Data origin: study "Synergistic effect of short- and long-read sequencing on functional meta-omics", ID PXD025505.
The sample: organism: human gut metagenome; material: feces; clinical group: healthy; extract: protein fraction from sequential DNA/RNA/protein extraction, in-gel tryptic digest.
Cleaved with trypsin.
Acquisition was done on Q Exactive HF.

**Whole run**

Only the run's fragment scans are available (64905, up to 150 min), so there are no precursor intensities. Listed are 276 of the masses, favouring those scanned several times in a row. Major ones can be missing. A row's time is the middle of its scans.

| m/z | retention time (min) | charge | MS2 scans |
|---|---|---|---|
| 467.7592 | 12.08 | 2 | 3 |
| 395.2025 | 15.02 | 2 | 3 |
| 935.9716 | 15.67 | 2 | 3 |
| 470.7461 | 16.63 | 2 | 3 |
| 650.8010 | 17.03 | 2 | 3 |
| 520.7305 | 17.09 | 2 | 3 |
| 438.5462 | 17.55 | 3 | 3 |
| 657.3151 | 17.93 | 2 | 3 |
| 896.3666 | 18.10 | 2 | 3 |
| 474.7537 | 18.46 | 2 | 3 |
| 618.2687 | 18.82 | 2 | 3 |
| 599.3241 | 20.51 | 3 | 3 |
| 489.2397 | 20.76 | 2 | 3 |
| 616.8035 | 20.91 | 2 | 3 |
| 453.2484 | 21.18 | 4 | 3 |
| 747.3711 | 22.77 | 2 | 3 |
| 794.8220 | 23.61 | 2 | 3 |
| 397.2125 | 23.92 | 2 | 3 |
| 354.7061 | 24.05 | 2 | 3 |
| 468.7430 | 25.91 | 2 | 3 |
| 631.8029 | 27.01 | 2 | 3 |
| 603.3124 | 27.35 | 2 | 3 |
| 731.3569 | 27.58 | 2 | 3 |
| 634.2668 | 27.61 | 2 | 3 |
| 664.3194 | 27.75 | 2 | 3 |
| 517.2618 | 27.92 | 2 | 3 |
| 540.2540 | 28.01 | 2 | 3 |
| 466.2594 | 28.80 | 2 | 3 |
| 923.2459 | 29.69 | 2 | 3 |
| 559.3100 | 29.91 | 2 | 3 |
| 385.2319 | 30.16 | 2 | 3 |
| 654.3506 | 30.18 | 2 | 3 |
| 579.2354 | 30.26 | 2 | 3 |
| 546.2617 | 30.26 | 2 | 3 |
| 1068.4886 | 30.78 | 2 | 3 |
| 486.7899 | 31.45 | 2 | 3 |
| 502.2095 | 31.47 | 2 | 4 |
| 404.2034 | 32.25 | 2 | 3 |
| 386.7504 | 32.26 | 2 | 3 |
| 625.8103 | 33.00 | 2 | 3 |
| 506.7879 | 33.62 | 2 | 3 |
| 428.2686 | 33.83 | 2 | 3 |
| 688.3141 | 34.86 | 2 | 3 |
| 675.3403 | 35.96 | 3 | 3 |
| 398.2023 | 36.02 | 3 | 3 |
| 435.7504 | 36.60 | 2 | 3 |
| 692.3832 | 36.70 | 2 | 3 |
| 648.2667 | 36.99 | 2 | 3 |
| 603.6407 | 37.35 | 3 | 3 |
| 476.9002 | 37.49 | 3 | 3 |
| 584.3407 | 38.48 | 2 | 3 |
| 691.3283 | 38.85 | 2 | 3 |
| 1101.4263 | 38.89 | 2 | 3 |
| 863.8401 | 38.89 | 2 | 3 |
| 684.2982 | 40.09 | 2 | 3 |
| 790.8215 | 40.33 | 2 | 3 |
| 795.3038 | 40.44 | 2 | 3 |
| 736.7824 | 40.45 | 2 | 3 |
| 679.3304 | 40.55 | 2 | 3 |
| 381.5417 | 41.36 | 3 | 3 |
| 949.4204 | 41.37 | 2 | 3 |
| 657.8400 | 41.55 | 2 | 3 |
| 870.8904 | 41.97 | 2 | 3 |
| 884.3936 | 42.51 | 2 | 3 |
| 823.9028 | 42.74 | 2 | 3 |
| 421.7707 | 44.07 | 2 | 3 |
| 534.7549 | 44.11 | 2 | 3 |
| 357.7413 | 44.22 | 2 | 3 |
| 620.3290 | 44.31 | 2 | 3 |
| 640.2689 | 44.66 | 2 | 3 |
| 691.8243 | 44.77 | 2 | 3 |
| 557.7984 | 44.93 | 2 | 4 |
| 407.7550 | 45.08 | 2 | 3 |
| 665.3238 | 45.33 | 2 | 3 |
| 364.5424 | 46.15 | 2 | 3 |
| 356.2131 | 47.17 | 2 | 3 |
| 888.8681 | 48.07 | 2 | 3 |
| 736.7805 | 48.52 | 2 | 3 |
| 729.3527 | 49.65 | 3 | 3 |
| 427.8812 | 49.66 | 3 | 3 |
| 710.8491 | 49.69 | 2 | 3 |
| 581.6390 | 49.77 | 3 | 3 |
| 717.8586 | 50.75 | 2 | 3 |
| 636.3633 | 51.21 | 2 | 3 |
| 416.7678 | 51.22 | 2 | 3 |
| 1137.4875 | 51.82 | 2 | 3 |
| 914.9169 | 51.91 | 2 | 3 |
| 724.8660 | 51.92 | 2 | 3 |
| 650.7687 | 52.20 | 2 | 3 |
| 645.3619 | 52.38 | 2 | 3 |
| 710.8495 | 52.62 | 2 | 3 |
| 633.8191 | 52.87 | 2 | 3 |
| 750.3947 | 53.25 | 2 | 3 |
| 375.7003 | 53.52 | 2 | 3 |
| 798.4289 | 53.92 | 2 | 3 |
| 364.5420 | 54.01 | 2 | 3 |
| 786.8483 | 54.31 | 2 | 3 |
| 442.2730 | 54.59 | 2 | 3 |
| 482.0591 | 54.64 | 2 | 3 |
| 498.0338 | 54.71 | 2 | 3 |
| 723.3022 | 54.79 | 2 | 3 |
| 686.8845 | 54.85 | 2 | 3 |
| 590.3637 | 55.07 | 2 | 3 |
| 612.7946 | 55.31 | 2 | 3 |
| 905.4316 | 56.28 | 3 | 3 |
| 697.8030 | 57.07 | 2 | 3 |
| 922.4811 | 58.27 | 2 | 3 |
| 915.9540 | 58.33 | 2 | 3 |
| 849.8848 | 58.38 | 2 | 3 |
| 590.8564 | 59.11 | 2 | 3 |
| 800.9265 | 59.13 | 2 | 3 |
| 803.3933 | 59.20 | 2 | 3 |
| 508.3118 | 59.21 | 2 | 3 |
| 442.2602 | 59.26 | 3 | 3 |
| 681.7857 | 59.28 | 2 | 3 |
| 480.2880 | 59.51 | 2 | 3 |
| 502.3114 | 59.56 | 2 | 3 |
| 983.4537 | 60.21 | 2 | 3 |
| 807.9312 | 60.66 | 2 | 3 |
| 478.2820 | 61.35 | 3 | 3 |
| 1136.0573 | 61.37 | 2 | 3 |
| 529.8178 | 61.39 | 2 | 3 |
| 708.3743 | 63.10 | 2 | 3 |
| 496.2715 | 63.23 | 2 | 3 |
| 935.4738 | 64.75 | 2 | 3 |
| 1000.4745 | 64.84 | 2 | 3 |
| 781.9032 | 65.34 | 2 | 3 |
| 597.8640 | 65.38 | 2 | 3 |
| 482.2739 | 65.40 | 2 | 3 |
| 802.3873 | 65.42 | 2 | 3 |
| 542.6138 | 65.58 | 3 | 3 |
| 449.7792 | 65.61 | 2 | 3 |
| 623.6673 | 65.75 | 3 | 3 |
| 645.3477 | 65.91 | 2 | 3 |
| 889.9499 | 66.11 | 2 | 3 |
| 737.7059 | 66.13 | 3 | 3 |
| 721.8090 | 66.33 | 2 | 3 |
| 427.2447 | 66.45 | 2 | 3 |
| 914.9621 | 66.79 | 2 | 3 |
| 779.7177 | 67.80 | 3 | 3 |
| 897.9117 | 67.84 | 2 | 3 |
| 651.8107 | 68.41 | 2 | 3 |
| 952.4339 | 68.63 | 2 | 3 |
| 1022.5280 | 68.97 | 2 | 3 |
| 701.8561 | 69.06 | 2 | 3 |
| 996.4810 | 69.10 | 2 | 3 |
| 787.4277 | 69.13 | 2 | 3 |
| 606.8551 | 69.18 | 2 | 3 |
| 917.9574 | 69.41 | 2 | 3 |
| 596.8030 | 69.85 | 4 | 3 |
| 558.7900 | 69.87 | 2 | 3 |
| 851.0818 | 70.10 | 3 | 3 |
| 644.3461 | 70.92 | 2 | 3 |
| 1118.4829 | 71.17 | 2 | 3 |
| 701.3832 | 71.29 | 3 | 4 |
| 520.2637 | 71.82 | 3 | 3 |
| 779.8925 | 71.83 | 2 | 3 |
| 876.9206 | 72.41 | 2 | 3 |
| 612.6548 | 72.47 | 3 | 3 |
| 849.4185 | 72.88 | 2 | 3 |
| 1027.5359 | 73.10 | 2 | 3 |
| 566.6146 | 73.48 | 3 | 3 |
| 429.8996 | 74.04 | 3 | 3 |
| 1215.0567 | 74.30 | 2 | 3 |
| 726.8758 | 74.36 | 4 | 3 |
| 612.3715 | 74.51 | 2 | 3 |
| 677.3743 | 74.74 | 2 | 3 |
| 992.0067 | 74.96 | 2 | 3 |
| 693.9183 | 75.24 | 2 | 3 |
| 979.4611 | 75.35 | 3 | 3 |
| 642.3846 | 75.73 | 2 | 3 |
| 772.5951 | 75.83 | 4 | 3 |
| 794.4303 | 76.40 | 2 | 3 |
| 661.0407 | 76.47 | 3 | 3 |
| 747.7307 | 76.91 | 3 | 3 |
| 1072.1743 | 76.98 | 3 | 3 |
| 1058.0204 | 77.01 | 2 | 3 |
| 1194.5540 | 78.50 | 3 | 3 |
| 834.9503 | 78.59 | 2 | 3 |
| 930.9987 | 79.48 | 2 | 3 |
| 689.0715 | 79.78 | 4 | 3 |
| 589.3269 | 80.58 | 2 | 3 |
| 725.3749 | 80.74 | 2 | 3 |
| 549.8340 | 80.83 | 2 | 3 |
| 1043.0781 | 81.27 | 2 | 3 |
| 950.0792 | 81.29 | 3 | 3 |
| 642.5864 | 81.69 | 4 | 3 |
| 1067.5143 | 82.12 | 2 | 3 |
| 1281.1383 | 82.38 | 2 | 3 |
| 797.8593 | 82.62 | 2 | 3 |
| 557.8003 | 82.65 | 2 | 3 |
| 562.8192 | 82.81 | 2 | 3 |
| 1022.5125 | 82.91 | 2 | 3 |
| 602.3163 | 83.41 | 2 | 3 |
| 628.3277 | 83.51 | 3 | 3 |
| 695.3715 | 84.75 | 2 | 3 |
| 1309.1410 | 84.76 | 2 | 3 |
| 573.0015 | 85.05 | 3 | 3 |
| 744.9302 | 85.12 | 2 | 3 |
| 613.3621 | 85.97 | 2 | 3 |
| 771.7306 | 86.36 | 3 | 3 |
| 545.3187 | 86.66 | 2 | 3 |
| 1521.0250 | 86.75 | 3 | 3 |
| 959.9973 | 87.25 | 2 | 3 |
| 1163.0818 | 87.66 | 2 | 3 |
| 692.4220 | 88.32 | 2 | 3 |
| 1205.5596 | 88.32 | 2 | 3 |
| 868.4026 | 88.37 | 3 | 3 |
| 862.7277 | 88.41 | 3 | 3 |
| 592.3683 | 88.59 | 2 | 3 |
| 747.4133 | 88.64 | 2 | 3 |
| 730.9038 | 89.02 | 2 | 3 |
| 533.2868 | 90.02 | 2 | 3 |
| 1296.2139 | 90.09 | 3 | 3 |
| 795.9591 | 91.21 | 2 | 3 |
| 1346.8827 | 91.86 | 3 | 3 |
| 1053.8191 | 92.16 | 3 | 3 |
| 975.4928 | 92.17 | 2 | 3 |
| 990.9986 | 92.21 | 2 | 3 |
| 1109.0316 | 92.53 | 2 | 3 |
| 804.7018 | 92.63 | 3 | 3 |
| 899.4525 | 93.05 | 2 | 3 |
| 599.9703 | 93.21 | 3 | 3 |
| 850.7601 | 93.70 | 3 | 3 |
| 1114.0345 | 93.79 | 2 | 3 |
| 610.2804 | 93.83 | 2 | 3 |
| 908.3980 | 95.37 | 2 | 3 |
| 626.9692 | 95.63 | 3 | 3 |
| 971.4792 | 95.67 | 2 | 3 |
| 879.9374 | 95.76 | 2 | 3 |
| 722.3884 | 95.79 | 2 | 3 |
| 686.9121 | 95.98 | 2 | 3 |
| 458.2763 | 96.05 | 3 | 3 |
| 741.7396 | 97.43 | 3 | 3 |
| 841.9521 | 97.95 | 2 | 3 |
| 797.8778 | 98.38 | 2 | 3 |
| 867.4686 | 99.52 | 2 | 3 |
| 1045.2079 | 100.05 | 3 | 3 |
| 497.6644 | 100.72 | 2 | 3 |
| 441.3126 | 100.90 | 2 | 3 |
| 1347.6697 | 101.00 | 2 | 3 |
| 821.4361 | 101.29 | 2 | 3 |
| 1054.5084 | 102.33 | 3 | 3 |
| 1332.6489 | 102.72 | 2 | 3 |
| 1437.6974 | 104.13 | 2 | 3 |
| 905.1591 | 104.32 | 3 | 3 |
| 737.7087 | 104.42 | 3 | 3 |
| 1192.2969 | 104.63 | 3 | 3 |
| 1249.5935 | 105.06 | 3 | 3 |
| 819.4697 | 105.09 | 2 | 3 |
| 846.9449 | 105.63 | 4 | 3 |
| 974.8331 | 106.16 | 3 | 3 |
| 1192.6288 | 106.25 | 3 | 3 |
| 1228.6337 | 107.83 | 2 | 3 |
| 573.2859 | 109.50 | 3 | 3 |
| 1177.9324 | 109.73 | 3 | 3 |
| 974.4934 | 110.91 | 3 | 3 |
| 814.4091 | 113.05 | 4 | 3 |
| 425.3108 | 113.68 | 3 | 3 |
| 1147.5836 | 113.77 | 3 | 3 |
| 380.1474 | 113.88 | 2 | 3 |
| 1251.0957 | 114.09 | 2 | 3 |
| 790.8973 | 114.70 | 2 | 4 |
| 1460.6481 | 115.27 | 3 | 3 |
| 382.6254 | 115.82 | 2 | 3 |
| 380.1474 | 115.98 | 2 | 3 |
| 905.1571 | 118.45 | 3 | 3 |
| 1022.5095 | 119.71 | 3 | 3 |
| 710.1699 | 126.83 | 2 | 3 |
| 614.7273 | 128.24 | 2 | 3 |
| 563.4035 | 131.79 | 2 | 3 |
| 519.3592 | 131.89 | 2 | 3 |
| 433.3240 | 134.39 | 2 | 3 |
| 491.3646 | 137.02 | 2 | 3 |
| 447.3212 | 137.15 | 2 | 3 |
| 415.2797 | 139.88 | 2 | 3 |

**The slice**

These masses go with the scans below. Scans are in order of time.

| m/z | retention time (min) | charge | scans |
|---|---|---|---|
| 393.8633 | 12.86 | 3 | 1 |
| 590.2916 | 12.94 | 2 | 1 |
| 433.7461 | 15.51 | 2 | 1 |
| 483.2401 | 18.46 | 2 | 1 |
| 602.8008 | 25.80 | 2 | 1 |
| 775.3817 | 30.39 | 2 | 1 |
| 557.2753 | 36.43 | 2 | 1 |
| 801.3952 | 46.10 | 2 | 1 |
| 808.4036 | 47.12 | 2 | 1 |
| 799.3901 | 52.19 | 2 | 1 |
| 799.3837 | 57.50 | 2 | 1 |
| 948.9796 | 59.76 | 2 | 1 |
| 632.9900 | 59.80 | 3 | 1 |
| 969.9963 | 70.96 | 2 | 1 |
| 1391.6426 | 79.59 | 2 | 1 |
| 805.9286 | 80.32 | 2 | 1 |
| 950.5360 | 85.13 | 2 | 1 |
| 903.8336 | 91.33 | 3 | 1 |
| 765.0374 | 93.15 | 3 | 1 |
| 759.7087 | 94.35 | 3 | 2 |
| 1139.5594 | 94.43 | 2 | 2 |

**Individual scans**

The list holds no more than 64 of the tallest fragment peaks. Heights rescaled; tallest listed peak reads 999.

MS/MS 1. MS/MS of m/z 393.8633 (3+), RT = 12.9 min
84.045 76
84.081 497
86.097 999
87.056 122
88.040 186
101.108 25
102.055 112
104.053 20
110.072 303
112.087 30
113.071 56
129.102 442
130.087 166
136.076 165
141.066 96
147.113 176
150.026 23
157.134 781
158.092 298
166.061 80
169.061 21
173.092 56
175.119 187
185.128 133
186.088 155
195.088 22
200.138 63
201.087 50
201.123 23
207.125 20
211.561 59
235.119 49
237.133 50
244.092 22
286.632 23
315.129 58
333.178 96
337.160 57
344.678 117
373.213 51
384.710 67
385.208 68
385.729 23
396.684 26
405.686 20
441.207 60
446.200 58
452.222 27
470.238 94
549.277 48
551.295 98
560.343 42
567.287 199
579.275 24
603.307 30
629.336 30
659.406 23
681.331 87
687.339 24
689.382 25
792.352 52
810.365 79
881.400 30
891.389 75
Peak assignments:
m/z 84.05: immonium E-H2O
m/z 84.08: immonium K-NH3
m/z 86.10: immonium L/I
m/z 87.06: immonium N
m/z 101.11: immonium K
m/z 102.06: immonium E
m/z 110.07: immonium H
m/z 129.10: y1-H2O
m/z 130.09: y1-NH3
m/z 147.11: y1
m/z 157.13: a2
m/z 158.09: int(NA-CO)
m/z 173.09: int(AE-CO)
m/z 185.13: b2
m/z 186.09: int(NA)
m/z 195.09: int(HG)
m/z 201.09: int(AE)
m/z 207.13: int(PH-CO)
m/z 235.12: int(PH)
m/z 244.09: int(EN)
m/z 315.13: int(NAE)
m/z 333.18: y3
m/z 396.68: y7-H2O²⁺
m/z 405.69: y7²⁺
m/z 441.21: y8²⁺
m/z 452.22: y4-H2O
m/z 470.24: y4
m/z 549.28: y5-H2O
m/z 567.29: y5
m/z 681.33: y6
m/z 792.35: y7-H2O
m/z 810.37: y7
m/z 881.40: y8
Top hit: AINAENPHGEK (99%)

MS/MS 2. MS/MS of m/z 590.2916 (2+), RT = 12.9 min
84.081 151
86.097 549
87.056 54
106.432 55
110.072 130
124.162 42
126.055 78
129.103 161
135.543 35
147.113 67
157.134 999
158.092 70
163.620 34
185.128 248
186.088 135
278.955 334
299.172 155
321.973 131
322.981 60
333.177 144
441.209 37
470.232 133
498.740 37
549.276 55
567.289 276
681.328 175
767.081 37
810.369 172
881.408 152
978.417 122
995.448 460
Same neutral mass as scan 1, at another charge and at about the same time. Recurring here: scan 1's y1, y3, y4, y5, y6, y7, y8 and y8²⁺.
Peak assignments:
m/z 84.08: immonium K-NH3
m/z 86.10: immonium L/I
m/z 87.06: immonium N
m/z 110.07: immonium H
m/z 129.10: y1-H2O
m/z 147.11: y1
m/z 157.13: a2
m/z 158.09: int(NA-CO)
m/z 185.13: b2
m/z 186.09: int(NA)
m/z 299.17: b3
m/z 333.18: y3
m/z 441.21: y8²⁺
m/z 470.23: y4
m/z 549.28: y5-H2O
m/z 567.29: y5
m/z 681.33: y6
m/z 810.37: y7
m/z 881.41: y8
m/z 978.42: y9-NH3
m/z 995.45: y9
Top hit: AINAENPHGEK (99%)

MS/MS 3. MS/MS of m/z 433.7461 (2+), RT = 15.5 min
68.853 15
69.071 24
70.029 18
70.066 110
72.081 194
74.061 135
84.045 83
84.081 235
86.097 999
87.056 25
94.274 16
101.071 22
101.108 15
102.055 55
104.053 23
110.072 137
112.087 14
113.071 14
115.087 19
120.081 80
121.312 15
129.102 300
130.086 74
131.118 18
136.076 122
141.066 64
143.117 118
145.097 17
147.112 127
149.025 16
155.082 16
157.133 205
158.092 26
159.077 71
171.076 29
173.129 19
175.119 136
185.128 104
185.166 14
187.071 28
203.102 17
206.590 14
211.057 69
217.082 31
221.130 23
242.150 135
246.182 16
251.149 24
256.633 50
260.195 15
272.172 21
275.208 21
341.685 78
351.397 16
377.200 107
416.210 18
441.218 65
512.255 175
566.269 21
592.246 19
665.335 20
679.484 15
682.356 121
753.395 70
Peak assignments:
m/z 84.05: immonium E-H2O
m/z 86.10: immonium L/I
m/z 102.06: immonium E
m/z 110.07: immonium H
m/z 112.09: immonium R-NH3
m/z 157.13: a2
m/z 158.09: y1-NH3
m/z 175.12: y1
m/z 185.13: b2
m/z 242.15: b3
m/z 256.63: y4²⁺
m/z 341.69: y6²⁺
m/z 377.20: y7²⁺
m/z 441.22: y3
m/z 512.26: y4
m/z 665.34: y6-NH3
m/z 682.36: y6
m/z 753.40: y7
Top hit: IAGIAHER (80%)

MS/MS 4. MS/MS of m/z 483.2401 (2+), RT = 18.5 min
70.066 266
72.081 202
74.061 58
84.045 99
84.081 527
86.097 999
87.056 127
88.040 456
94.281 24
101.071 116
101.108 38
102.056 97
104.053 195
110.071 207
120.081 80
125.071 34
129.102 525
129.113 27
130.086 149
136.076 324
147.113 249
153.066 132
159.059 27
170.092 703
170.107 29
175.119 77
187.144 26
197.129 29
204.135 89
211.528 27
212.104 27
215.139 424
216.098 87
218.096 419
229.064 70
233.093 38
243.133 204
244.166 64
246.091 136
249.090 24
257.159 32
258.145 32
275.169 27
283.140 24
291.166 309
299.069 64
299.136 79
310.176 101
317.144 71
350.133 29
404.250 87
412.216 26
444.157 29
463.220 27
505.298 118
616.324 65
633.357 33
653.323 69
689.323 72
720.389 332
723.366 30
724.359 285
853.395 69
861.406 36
Peak assignments:
m/z 74.06: immonium T
m/z 84.05: immonium Q-NH3
m/z 84.08: immonium K-NH3
m/z 86.10: immonium L/I
m/z 87.06: a1
m/z 101.07: immonium Q
m/z 101.11: immonium K
m/z 104.05: immonium M
m/z 129.10: y1-H2O
m/z 130.09: y1-NH3
m/z 147.11: y1
m/z 204.14: y2
m/z 218.10: a2
m/z 229.06: b2-NH3
m/z 246.09: b2
m/z 258.15: int(ISG)
m/z 291.17: y3
m/z 299.14: int(SQT-H2O)
m/z 317.14: int(SQT)
m/z 404.25: y4
m/z 444.16: b4-NH3
m/z 505.30: y5
m/z 616.32: y6-NH3
m/z 633.36: y6
m/z 720.39: y7
Top hit: NMSQTISGK (99%)

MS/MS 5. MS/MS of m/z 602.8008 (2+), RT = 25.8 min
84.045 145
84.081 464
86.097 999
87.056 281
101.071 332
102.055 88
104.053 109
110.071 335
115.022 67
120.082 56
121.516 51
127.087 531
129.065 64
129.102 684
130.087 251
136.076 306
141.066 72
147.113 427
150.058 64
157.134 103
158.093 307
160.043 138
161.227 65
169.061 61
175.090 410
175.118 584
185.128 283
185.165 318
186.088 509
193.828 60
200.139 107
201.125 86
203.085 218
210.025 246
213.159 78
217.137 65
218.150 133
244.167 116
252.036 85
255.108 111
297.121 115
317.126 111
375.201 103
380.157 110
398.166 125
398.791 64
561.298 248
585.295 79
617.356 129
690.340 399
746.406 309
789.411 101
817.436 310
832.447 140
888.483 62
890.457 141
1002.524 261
Peak assignments:
m/z 84.05: immonium E-H2O
m/z 84.08: immonium K-NH3
m/z 86.10: immonium L/I
m/z 87.06: immonium N
m/z 102.06: immonium E
m/z 104.05: immonium M
m/z 129.10: y1-H2O
m/z 130.09: y1-NH3
m/z 147.11: y1
m/z 175.09: a2
m/z 200.14: y2-H2O
m/z 201.13: y2-NH3
m/z 203.09: b2
m/z 218.15: y2
m/z 317.13: b3
m/z 617.36: y6
m/z 746.41: y7
m/z 817.44: y8
m/z 888.48: y9
m/z 1002.52: y10
Top hit: AMNAAETNAIAK (99%)

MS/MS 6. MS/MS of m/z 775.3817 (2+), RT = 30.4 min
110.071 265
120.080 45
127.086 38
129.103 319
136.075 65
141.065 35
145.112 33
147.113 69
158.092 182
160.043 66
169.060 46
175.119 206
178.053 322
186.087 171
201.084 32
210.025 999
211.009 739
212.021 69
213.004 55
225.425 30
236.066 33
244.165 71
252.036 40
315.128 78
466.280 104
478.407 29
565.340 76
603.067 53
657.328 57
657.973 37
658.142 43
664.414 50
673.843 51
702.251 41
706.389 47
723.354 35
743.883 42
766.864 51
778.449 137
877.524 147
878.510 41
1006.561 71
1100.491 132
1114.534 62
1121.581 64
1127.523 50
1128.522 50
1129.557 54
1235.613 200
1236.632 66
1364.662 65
Peak assignments:
m/z 136.08: immonium Y
m/z 158.09: a2
m/z 169.06: b2-NH3
m/z 175.12: y1
m/z 186.09: b2
m/z 315.13: b3
m/z 466.28: y3
m/z 565.34: y4
m/z 664.41: y5
m/z 673.84: y11-H2O²⁺
m/z 766.86: prec-NH3²⁺
m/z 778.45: y6
m/z 877.52: y7
m/z 1006.56: y8
m/z 1121.58: y9
m/z 1235.61: y10
m/z 1364.66: y11
Top hit: NAENDEVNVVYKR (99%)

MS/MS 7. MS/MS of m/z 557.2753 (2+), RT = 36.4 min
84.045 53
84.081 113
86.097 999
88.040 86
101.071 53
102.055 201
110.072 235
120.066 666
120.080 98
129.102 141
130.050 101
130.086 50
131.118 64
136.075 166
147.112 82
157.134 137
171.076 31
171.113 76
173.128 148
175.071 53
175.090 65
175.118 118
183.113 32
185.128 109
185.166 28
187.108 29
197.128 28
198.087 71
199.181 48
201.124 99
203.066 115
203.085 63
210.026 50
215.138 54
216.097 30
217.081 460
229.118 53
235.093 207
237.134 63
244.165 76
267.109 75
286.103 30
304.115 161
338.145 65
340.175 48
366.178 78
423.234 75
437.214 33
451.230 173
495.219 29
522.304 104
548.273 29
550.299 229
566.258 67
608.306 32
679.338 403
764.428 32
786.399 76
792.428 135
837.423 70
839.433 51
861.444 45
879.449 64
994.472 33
Peak assignments:
m/z 84.05: immonium E-H2O
m/z 86.10: immonium L/I
m/z 88.04: immonium D
m/z 102.06: y1-H2O
m/z 110.07: immonium H
m/z 120.07: y1
m/z 157.13: a2
m/z 173.13: int(LS-CO)
m/z 175.07: int(SD-CO)
m/z 183.11: int(LS-H2O)
m/z 185.13: b2
m/z 201.12: int(LS)
m/z 203.07: int(SD)
m/z 217.08: y2-H2O
m/z 229.12: int(VE)
m/z 235.09: y2
m/z 237.13: int(HV)
m/z 267.11: int(EH)
m/z 304.12: y3-H2O
m/z 338.15: int(AEH)
m/z 340.18: b6²⁺
m/z 366.18: int(EHV)
m/z 423.23: a4
m/z 437.21: int(AEHV)
m/z 451.23: b4
m/z 495.22: int(EHVE)
m/z 522.30: a5
m/z 548.27: prec-H2O²⁺
m/z 550.30: b5
m/z 679.34: b6
m/z 764.43: a7
m/z 792.43: b7
m/z 861.44: b8-H2O
m/z 879.45: b8
Top hit: LAEHVELSDT (99%)

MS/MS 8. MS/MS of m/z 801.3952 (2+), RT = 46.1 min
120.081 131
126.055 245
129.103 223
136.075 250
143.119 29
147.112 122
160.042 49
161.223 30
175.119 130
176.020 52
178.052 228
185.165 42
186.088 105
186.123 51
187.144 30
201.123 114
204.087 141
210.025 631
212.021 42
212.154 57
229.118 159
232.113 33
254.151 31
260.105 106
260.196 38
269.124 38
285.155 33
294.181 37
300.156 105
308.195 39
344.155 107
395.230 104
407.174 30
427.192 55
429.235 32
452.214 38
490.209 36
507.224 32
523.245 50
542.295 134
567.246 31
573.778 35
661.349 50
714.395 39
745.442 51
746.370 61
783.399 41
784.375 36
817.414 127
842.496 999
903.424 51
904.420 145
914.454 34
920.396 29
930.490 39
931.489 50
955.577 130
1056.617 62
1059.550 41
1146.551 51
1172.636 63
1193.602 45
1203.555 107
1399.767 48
Peak assignments:
m/z 129.10: y1-H2O
m/z 147.11: y1
m/z 201.12: a2
m/z 229.12: b2
m/z 260.20: y2
m/z 300.16: b3
m/z 542.30: y5-H2O
m/z 573.78: y10²⁺
m/z 661.35: y6
m/z 1146.55: y10
m/z 1203.56: y11
Top hit: VEAVGPC(+57.02)EVTADNIK (90%)

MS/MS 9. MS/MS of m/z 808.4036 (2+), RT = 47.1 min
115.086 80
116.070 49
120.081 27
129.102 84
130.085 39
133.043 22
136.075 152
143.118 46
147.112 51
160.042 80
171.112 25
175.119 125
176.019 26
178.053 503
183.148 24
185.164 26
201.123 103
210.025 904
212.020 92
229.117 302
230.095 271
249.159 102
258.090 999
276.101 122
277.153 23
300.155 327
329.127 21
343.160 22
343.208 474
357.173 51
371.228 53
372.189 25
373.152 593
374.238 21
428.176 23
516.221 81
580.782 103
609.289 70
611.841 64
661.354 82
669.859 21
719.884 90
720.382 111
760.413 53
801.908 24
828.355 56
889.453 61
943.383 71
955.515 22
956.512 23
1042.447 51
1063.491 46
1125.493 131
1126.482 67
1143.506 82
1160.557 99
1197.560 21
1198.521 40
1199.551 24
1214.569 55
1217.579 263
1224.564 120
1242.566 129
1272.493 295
Against scan 8, this peptide measures about 14.02 Da heavier. Recurring here: that scan's b2, b3, y1 and y6. Shifted by that mass, divided by the ion's charge: that scan's y10 to 1160.56, y10²⁺ to 580.78, y11 to 1217.58.
Peak assignments:
m/z 129.10: y1-H2O
m/z 130.09: y1-NH3
m/z 147.11: y1
m/z 201.12: a2
m/z 229.12: b2
m/z 300.16: b3
m/z 329.13: int(GPC(+71.04))
m/z 343.16: int(DNI)
m/z 357.17: int(EAVG)
m/z 374.24: y3
m/z 580.78: y10²⁺
m/z 609.29: y11²⁺
m/z 661.35: y6
m/z 760.41: y7
m/z 889.45: y8
m/z 1063.49: y9
m/z 1160.56: y10
m/z 1199.55: y11-H2O
m/z 1214.57: a12
m/z 1217.58: y11
m/z 1224.56: b12-H2O
m/z 1242.57: b12
Top hit: VEAVGPC(+71.04)EVTADNIK (90%)

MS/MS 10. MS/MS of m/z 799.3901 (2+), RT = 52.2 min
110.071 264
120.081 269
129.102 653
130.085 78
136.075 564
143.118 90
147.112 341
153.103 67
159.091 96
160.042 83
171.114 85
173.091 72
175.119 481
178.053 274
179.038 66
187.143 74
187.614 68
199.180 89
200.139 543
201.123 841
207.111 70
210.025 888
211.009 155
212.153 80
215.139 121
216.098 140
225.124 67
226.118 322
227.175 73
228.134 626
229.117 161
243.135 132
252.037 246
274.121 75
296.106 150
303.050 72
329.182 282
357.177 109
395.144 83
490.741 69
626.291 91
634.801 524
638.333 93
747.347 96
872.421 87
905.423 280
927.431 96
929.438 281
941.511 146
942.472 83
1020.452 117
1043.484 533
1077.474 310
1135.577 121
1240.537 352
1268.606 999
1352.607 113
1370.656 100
Peak assignments:
m/z 120.08: immonium F
m/z 175.12: y1
m/z 200.14: a2
m/z 228.13: b2
m/z 329.18: b3
m/z 626.29: y12-NH3²⁺
m/z 634.80: y12²⁺
m/z 638.33: y6
m/z 872.42: y8
m/z 929.44: y9
m/z 1043.48: y10
m/z 1268.61: y12
m/z 1352.61: y13-NH3
Top hit: NITPQNGSFTSGFAR selected as M+1 (99%)

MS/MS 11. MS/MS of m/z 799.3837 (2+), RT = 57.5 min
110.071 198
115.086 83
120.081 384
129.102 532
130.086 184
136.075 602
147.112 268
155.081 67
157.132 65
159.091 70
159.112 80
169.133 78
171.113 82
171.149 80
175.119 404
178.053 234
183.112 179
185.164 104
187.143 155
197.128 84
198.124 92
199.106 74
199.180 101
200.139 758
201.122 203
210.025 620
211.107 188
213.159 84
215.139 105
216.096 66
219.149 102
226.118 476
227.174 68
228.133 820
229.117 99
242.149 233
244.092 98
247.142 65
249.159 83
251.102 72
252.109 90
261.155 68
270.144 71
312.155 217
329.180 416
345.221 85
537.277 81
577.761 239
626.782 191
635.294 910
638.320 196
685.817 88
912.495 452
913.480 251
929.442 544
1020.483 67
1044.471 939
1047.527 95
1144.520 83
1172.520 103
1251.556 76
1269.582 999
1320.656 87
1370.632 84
Peak assignments:
m/z 120.08: immonium F
m/z 171.11: int(TP-CO)
m/z 175.12: y1
m/z 187.14: int(IT-CO)
m/z 197.13: int(IT-H2O)
m/z 198.12: int(PQ-CO)
m/z 199.11: int(TP)
m/z 200.14: a2
m/z 211.11: b2-NH3
m/z 215.14: int(IT)
m/z 216.10: int(QN(+0.98)-CO)
m/z 226.12: int(PQ)
m/z 228.13: b2
m/z 244.09: int(QN(+0.98))
m/z 312.16: b3-NH3
m/z 329.18: b3
m/z 537.28: y5
m/z 577.76: y11-H2O²⁺
m/z 626.78: y12-NH3²⁺
m/z 635.29: y12²⁺
m/z 638.32: y6
m/z 685.82: y13²⁺
m/z 929.44: y9
m/z 1044.47: y10
m/z 1172.52: y11
m/z 1251.56: y12-H2O
m/z 1269.58: y12
m/z 1370.63: y13
Top hit: NITPQN(+0.98)GSFTSGFAR (99%)

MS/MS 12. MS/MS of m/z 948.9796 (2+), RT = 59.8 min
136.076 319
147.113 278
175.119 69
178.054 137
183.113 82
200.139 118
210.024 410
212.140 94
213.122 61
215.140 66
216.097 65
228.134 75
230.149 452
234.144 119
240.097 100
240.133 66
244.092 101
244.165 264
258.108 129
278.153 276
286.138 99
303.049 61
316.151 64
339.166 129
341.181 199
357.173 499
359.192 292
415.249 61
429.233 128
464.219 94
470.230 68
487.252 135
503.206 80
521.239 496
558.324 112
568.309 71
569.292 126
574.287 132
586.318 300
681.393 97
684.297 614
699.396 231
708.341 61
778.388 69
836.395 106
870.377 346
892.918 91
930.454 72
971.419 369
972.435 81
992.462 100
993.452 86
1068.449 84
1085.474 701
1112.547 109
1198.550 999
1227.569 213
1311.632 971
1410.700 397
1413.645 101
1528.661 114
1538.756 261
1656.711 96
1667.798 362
Peak assignments:
m/z 136.08: immonium Y
m/z 147.11: y1
m/z 200.14: int(QV-CO)
m/z 212.14: b2-H2O
m/z 213.12: b2-NH3
m/z 216.10: int(NT)
m/z 228.13: int(QV)
m/z 230.15: b2
m/z 240.10: int(EQ-H2O)
m/z 244.09: int(GGE)
m/z 258.11: int(EQ)
m/z 278.15: y2
m/z 339.17: int(EQV-H2O)
m/z 341.18: b3-H2O
m/z 357.17: int(EQV)
m/z 359.19: b3
m/z 464.22: y4
m/z 470.23: b4-NH3
m/z 487.25: b4
m/z 521.24: y5
m/z 558.32: a5
m/z 568.31: b5-H2O
m/z 569.29: b5-NH3
m/z 586.32: b5
m/z 681.39: b6-H2O
m/z 684.30: y6
m/z 699.40: b6
m/z 870.38: y7
m/z 971.42: y8
m/z 1068.45: y9-NH3
m/z 1085.47: y9
m/z 1198.55: y10
m/z 1311.63: y11
m/z 1410.70: y12
m/z 1538.76: y13
m/z 1667.80: y14
Top hit: TKEQVILNTWYGGEMK (99%)

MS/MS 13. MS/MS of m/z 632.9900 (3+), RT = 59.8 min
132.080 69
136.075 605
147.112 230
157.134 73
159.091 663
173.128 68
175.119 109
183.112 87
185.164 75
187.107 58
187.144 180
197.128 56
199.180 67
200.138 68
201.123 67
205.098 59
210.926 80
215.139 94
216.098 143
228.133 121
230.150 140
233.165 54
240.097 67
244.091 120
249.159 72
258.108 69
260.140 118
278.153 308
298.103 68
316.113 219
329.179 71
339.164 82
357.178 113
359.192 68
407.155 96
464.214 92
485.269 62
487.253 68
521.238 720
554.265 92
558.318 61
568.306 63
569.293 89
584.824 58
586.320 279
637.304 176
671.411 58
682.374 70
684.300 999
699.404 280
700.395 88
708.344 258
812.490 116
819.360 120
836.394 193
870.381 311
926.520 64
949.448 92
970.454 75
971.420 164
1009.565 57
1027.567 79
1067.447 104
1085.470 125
Same neutral mass as scan 12, in a different charge state and at about the same time. Shared peaks include that scan's y1, y2, y4, y5, y6, y7, y8 and y9.
Peak assignments:
m/z 136.08: immonium Y
m/z 147.11: y1
m/z 159.09: immonium W
m/z 200.14: int(QV-CO)
m/z 216.10: int(NT)
m/z 228.13: int(QV)
m/z 230.15: b2
m/z 240.10: int(EQ-H2O)
m/z 244.09: int(GGE)
m/z 258.11: int(EQ)
m/z 260.14: y2-H2O
m/z 278.15: y2
m/z 329.18: int(LNT)
m/z 339.16: int(EQV-H2O)
m/z 357.18: int(EQV)
m/z 359.19: b3
m/z 407.16: int(YGGE)
m/z 464.21: y4
m/z 485.27: int(KEQV)
m/z 487.25: b4
m/z 521.24: y5
m/z 568.31: b5-H2O
m/z 569.29: b5-NH3
m/z 586.32: b5
m/z 671.41: a6
m/z 682.37: b6-NH3
m/z 684.30: y6
m/z 699.40: b6
m/z 812.49: b7
m/z 870.38: y7
m/z 926.52: b8
m/z 971.42: y8
m/z 1009.57: b9-H2O
m/z 1027.57: b9
m/z 1067.45: y9-H2O
m/z 1085.47: y9
Top hit: TKEQVILNTWYGGEMK (99%)

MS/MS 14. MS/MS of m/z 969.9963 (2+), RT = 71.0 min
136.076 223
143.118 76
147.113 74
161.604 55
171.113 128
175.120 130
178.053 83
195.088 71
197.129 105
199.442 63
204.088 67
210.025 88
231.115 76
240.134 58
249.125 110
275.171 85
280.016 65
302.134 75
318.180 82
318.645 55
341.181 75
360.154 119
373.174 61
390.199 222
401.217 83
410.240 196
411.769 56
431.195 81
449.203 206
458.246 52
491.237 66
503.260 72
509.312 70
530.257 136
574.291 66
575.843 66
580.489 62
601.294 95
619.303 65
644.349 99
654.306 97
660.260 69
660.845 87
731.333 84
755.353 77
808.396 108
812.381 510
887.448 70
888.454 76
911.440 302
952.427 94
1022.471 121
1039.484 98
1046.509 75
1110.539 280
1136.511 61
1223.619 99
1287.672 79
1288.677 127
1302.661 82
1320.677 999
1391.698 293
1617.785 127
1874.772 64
Peak assignments: none made
Top hit: unidentified

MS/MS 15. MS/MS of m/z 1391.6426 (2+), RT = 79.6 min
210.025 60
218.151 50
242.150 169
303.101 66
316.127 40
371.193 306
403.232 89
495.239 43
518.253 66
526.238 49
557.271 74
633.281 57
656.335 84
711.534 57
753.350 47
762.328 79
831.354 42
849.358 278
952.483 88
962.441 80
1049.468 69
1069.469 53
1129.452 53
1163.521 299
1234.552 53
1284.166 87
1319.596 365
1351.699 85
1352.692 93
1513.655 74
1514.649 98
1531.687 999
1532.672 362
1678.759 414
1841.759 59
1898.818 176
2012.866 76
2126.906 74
Peak assignments:
m/z 218.15: y2
m/z 242.15: b2
m/z 316.13: int(EW)
m/z 371.19: b3
m/z 403.23: y4
m/z 518.25: y5
m/z 557.27: b4
m/z 633.28: y6
m/z 656.34: b5
m/z 753.35: b6-NH3
m/z 762.33: y7
m/z 831.35: y8-H2O
m/z 849.36: y8
m/z 962.44: y9
m/z 1049.47: y10
m/z 1163.52: y11
m/z 1234.55: b10-NH3
m/z 1319.60: y13
m/z 1513.66: y15-H2O
m/z 1514.65: y15-NH3
m/z 1531.69: y15
m/z 1678.76: y16
m/z 1898.82: y18
m/z 2012.87: y19
m/z 2126.91: y20
Top hit: IQEWVNNGYFPDGVNSLSEDDGQAK (90%)

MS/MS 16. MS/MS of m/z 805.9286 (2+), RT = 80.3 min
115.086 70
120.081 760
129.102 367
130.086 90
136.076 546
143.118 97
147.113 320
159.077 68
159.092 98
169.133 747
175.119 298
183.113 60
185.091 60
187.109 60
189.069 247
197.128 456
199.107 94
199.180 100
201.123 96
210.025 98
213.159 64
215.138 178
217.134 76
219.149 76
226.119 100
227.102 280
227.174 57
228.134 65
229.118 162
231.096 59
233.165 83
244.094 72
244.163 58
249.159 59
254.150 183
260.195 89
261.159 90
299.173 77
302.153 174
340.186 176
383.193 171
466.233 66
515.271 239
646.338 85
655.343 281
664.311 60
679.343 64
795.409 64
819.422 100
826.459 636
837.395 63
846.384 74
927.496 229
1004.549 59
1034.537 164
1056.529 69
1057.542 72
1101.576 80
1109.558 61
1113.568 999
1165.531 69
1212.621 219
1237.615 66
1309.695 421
Peak assignments:
m/z 159.09: immonium W
m/z 175.12: y1
m/z 189.07: b2
m/z 254.15: int(PVG)
m/z 302.15: b3
m/z 383.19: int(PVGE)
m/z 515.27: y4
m/z 646.34: y12-H2O²⁺
m/z 655.34: y12²⁺
m/z 826.46: y7
m/z 927.50: y8
m/z 1056.53: y9
m/z 1057.54: y9 iso1
m/z 1113.57: y10
m/z 1212.62: y11
m/z 1309.70: y12
Top hit: MGLPVGETPTLGPWR (90%)

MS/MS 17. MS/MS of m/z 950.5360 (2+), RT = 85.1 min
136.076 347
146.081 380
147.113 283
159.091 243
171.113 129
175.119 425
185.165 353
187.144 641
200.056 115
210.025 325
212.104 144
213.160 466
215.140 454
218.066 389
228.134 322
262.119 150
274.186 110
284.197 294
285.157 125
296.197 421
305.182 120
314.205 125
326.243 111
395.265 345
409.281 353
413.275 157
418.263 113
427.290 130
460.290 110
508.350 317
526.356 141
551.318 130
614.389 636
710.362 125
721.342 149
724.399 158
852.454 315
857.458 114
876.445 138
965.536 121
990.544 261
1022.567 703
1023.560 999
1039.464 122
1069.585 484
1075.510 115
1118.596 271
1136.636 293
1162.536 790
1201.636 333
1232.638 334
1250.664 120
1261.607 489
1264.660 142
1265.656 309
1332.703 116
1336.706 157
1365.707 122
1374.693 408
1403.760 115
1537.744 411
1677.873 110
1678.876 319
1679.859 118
Peak assignments:
m/z 147.11: y1
m/z 185.17: a2
m/z 213.16: b2
m/z 296.20: int(VLT-H2O)
m/z 305.18: y3
m/z 314.21: int(VLT)
m/z 326.24: b3
m/z 409.28: b4-H2O
m/z 413.28: int(VLTV)
m/z 418.26: y4
m/z 427.29: b4
m/z 508.35: b5-H2O
m/z 526.36: b5
m/z 614.39: y6
m/z 1075.51: y10
m/z 1162.54: y11
m/z 1261.61: y12
m/z 1365.71: b13-H2O
m/z 1374.69: y13
Top hit: IVLTVLVSDC(+57.02)GEPVLGTK (90%)

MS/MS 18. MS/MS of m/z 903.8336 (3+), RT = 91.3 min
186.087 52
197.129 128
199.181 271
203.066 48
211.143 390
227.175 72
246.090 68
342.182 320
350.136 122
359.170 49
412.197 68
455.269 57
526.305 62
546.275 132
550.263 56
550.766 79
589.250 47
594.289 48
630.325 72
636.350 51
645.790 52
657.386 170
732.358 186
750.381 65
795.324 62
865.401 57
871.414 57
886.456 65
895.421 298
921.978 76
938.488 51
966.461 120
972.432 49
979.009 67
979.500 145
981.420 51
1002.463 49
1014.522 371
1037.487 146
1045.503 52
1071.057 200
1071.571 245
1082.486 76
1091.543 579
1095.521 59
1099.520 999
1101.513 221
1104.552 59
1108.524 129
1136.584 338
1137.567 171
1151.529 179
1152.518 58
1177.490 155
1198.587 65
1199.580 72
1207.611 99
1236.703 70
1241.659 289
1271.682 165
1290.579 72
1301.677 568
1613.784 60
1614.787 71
Peak assignments:
m/z 199.18: a2
m/z 227.18: b2
m/z 342.18: int(PLM)
m/z 455.27: int(IPLM)
m/z 526.31: int(PLMIA)
m/z 546.28: y10²⁺
m/z 732.36: y7
m/z 886.46: y16²⁺
m/z 895.42: y8
m/z 921.98: y17²⁺
m/z 979.01: y18²⁺
m/z 1014.52: y19²⁺
m/z 1071.06: y20²⁺
m/z 1091.54: y10
m/z 1136.58: y21²⁺
m/z 1241.66: y23²⁺
m/z 1301.68: y12
Top hit: LIPLMIANALNDKPLPVYGTGENVR selected as M+1 (90%)

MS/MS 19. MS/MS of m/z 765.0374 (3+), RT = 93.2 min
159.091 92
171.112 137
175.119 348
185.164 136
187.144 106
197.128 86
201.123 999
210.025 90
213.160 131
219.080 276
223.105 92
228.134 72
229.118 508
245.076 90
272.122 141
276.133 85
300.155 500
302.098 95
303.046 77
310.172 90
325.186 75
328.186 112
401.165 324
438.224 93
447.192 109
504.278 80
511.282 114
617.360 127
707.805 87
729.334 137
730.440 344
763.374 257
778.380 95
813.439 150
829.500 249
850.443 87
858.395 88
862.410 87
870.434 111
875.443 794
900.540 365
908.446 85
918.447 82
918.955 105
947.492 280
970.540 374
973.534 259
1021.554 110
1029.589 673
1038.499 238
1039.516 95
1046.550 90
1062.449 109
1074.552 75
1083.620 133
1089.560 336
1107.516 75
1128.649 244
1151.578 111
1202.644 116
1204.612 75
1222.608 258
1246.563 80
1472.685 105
Peak assignments:
m/z 201.12: a2
m/z 229.12: b2
m/z 300.16: b3
m/z 310.17: y2
m/z 438.22: y7²⁺
m/z 447.19: b4
m/z 729.33: int(PHMTVY)
m/z 778.38: y6
m/z 875.44: y7
m/z 1038.50: y8
m/z 1089.56: y18²⁺
m/z 1151.58: y9
m/z 1204.61: y10-H2O
m/z 1222.61: y10
Top hit: DIAM(+15.99)VFQSYALYPHMTVYK (99%)

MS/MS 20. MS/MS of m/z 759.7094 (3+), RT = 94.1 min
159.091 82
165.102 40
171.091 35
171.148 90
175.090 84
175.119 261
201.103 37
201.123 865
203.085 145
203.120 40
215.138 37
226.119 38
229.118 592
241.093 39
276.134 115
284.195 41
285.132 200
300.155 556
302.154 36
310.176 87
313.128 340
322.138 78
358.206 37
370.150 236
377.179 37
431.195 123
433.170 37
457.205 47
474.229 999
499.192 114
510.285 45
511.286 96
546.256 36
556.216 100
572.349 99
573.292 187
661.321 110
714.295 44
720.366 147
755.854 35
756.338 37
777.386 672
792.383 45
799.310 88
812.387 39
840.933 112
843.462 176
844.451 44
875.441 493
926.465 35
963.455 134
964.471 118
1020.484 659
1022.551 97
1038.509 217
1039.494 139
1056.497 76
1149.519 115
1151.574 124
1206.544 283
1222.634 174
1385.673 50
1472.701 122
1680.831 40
Against scan 19, this peptide measures about 15.98 Da lighter. The peaks in common include scan 19's b2, b3, y2, y7, y8, y9 and y10.
Peak assignments:
m/z 201.12: a2
m/z 229.12: b2
m/z 300.16: b3
m/z 302.15: int(AMV)
m/z 310.18: y2
m/z 322.14: int(SYA)
m/z 431.20: b4
m/z 510.29: y4
m/z 792.38: y13-NH3²⁺
m/z 875.44: y7
m/z 1020.48: y8-H2O
m/z 1038.51: y8
m/z 1151.57: y9
m/z 1222.63: y10
m/z 1385.67: y11
m/z 1472.70: y12
Top hit: DIAMVFQSYALYPHMTVYK (99%)

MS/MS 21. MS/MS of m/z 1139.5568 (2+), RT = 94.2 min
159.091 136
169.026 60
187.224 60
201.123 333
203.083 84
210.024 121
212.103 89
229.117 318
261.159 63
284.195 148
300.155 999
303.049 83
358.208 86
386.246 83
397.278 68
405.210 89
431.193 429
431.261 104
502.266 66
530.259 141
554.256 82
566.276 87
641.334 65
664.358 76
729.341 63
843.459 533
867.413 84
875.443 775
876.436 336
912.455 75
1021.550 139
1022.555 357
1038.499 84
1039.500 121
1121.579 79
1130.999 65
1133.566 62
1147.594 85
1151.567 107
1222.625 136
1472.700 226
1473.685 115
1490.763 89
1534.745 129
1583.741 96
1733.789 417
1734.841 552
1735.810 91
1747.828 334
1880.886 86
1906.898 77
Peak assignments:
m/z 201.12: a2
m/z 203.08: int(AM)
m/z 229.12: b2
m/z 300.16: b3
m/z 431.19: b4
m/z 502.27: a5
m/z 530.26: b5
m/z 566.28: int(PHMTV)
m/z 641.33: y5
m/z 875.44: y7
m/z 1038.50: y8
m/z 1039.50: y8 iso1
m/z 1133.57: y9-H2O
m/z 1151.57: y9
m/z 1222.63: y10
m/z 1472.70: y12
m/z 1583.74: y13-NH3
m/z 1747.83: y14
Top hit: DIAMVFQSYALYPHMTVYK selected as M+1 (99%)

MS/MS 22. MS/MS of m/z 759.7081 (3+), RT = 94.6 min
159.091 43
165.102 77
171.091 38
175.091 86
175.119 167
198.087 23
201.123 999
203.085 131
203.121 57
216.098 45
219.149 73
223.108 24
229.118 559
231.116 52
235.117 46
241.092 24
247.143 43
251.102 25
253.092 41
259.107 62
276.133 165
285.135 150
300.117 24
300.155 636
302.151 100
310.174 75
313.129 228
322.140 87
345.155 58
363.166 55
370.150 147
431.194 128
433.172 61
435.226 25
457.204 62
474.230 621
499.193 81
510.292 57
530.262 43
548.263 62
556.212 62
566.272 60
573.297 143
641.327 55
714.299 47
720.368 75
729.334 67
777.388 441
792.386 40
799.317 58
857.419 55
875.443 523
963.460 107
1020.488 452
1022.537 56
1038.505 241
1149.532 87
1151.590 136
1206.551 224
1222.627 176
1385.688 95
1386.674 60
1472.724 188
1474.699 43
The same precursor as scan 20. The peaks in common include that scan's y2, y4, y7, y8, y9, y10, y11 and y12.
Peak assignments:
m/z 175.09: int(AM-CO)
m/z 198.09: int(QS-H2O)
m/z 201.12: a2
m/z 203.09: int(AM)
m/z 203.12: int(MV-CO)
m/z 216.10: int(QS)
m/z 219.15: int(VF-CO)
m/z 223.11: int(SY-CO)
m/z 229.12: b2
m/z 231.12: int(MV)
m/z 235.12: int(PH)
m/z 247.14: int(VF)
m/z 251.10: int(SY)
m/z 276.13: int(FQ)
m/z 300.16: b3
m/z 302.15: int(AMV)
m/z 310.17: y2
m/z 322.14: int(SYA)
m/z 345.16: int(FQS-H2O)
m/z 363.17: int(FQS)
m/z 431.19: b4
m/z 435.23: int(SYAL)
m/z 510.29: y4
m/z 530.26: b5
m/z 566.27: int(PHMTV)
m/z 641.33: y5
m/z 729.33: int(PHMTVY)
m/z 792.39: y13-NH3²⁺
m/z 875.44: y7
m/z 1020.49: y8-H2O
m/z 1038.51: y8
m/z 1151.59: y9
m/z 1222.63: y10
m/z 1385.69: y11
m/z 1472.72: y12
Top hit: DIAMVFQSYALYPHMTVYK (99%)

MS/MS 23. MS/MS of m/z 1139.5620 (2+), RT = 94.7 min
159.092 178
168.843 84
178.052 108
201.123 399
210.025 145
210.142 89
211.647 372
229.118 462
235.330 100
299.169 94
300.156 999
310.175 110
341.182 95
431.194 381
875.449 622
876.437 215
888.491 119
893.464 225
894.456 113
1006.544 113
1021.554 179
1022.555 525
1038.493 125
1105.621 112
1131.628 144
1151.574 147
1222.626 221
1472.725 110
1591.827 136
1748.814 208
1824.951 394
Peak assignments:
m/z 201.12: a2
m/z 229.12: b2
m/z 300.16: b3
m/z 310.18: y2
m/z 431.19: b4
m/z 875.45: y7
m/z 1038.49: y8
m/z 1151.57: y9
m/z 1222.63: y10
m/z 1472.73: y12
Top hit: DIAMVFQSYALYPHMTVYK selected as M+1 (90%); DIAMVFQ(+0.98)SYALYPHMTVYK (5%)

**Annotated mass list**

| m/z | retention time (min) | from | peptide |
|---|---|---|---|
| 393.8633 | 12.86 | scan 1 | AINAENPHGEK |
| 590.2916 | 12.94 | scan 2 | AINAENPHGEK |
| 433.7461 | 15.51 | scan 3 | IAGIAHER (uncertain) |
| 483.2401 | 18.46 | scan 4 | NMSQTISGK |
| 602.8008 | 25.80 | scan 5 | AMNAAETNAIAK |
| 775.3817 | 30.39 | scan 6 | NAENDEVNVVYKR |
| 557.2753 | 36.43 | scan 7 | LAEHVELSDT |
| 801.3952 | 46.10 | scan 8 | VEAVGPC(+57.02)EVTADNIK |
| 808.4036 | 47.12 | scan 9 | VEAVGPC(+71.04)EVTADNIK |
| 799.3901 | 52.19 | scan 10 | NITPQNGSFTSGFAR selected as M+1 |
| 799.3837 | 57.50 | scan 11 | NITPQN(+0.98)GSFTSGFAR |
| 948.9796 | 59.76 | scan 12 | TKEQVILNTWYGGEMK |
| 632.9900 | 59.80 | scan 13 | TKEQVILNTWYGGEMK |
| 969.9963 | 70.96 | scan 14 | unassigned |
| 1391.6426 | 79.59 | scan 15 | IQEWVNNGYFPDGVNSLSEDDGQAK |
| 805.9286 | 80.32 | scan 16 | MGLPVGETPTLGPWR |
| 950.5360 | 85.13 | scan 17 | IVLTVLVSDC(+57.02)GEPVLGTK |
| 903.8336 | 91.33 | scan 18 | LIPLMIANALNDKPLPVYGTGENVR selected as M+1 |
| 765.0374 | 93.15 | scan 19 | DIAM(+15.99)VFQSYALYPHMTVYK |
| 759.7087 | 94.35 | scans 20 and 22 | DIAMVFQSYALYPHMTVYK |
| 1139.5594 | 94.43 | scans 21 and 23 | DIAMVFQSYALYPHMTVYK selected as M+1 |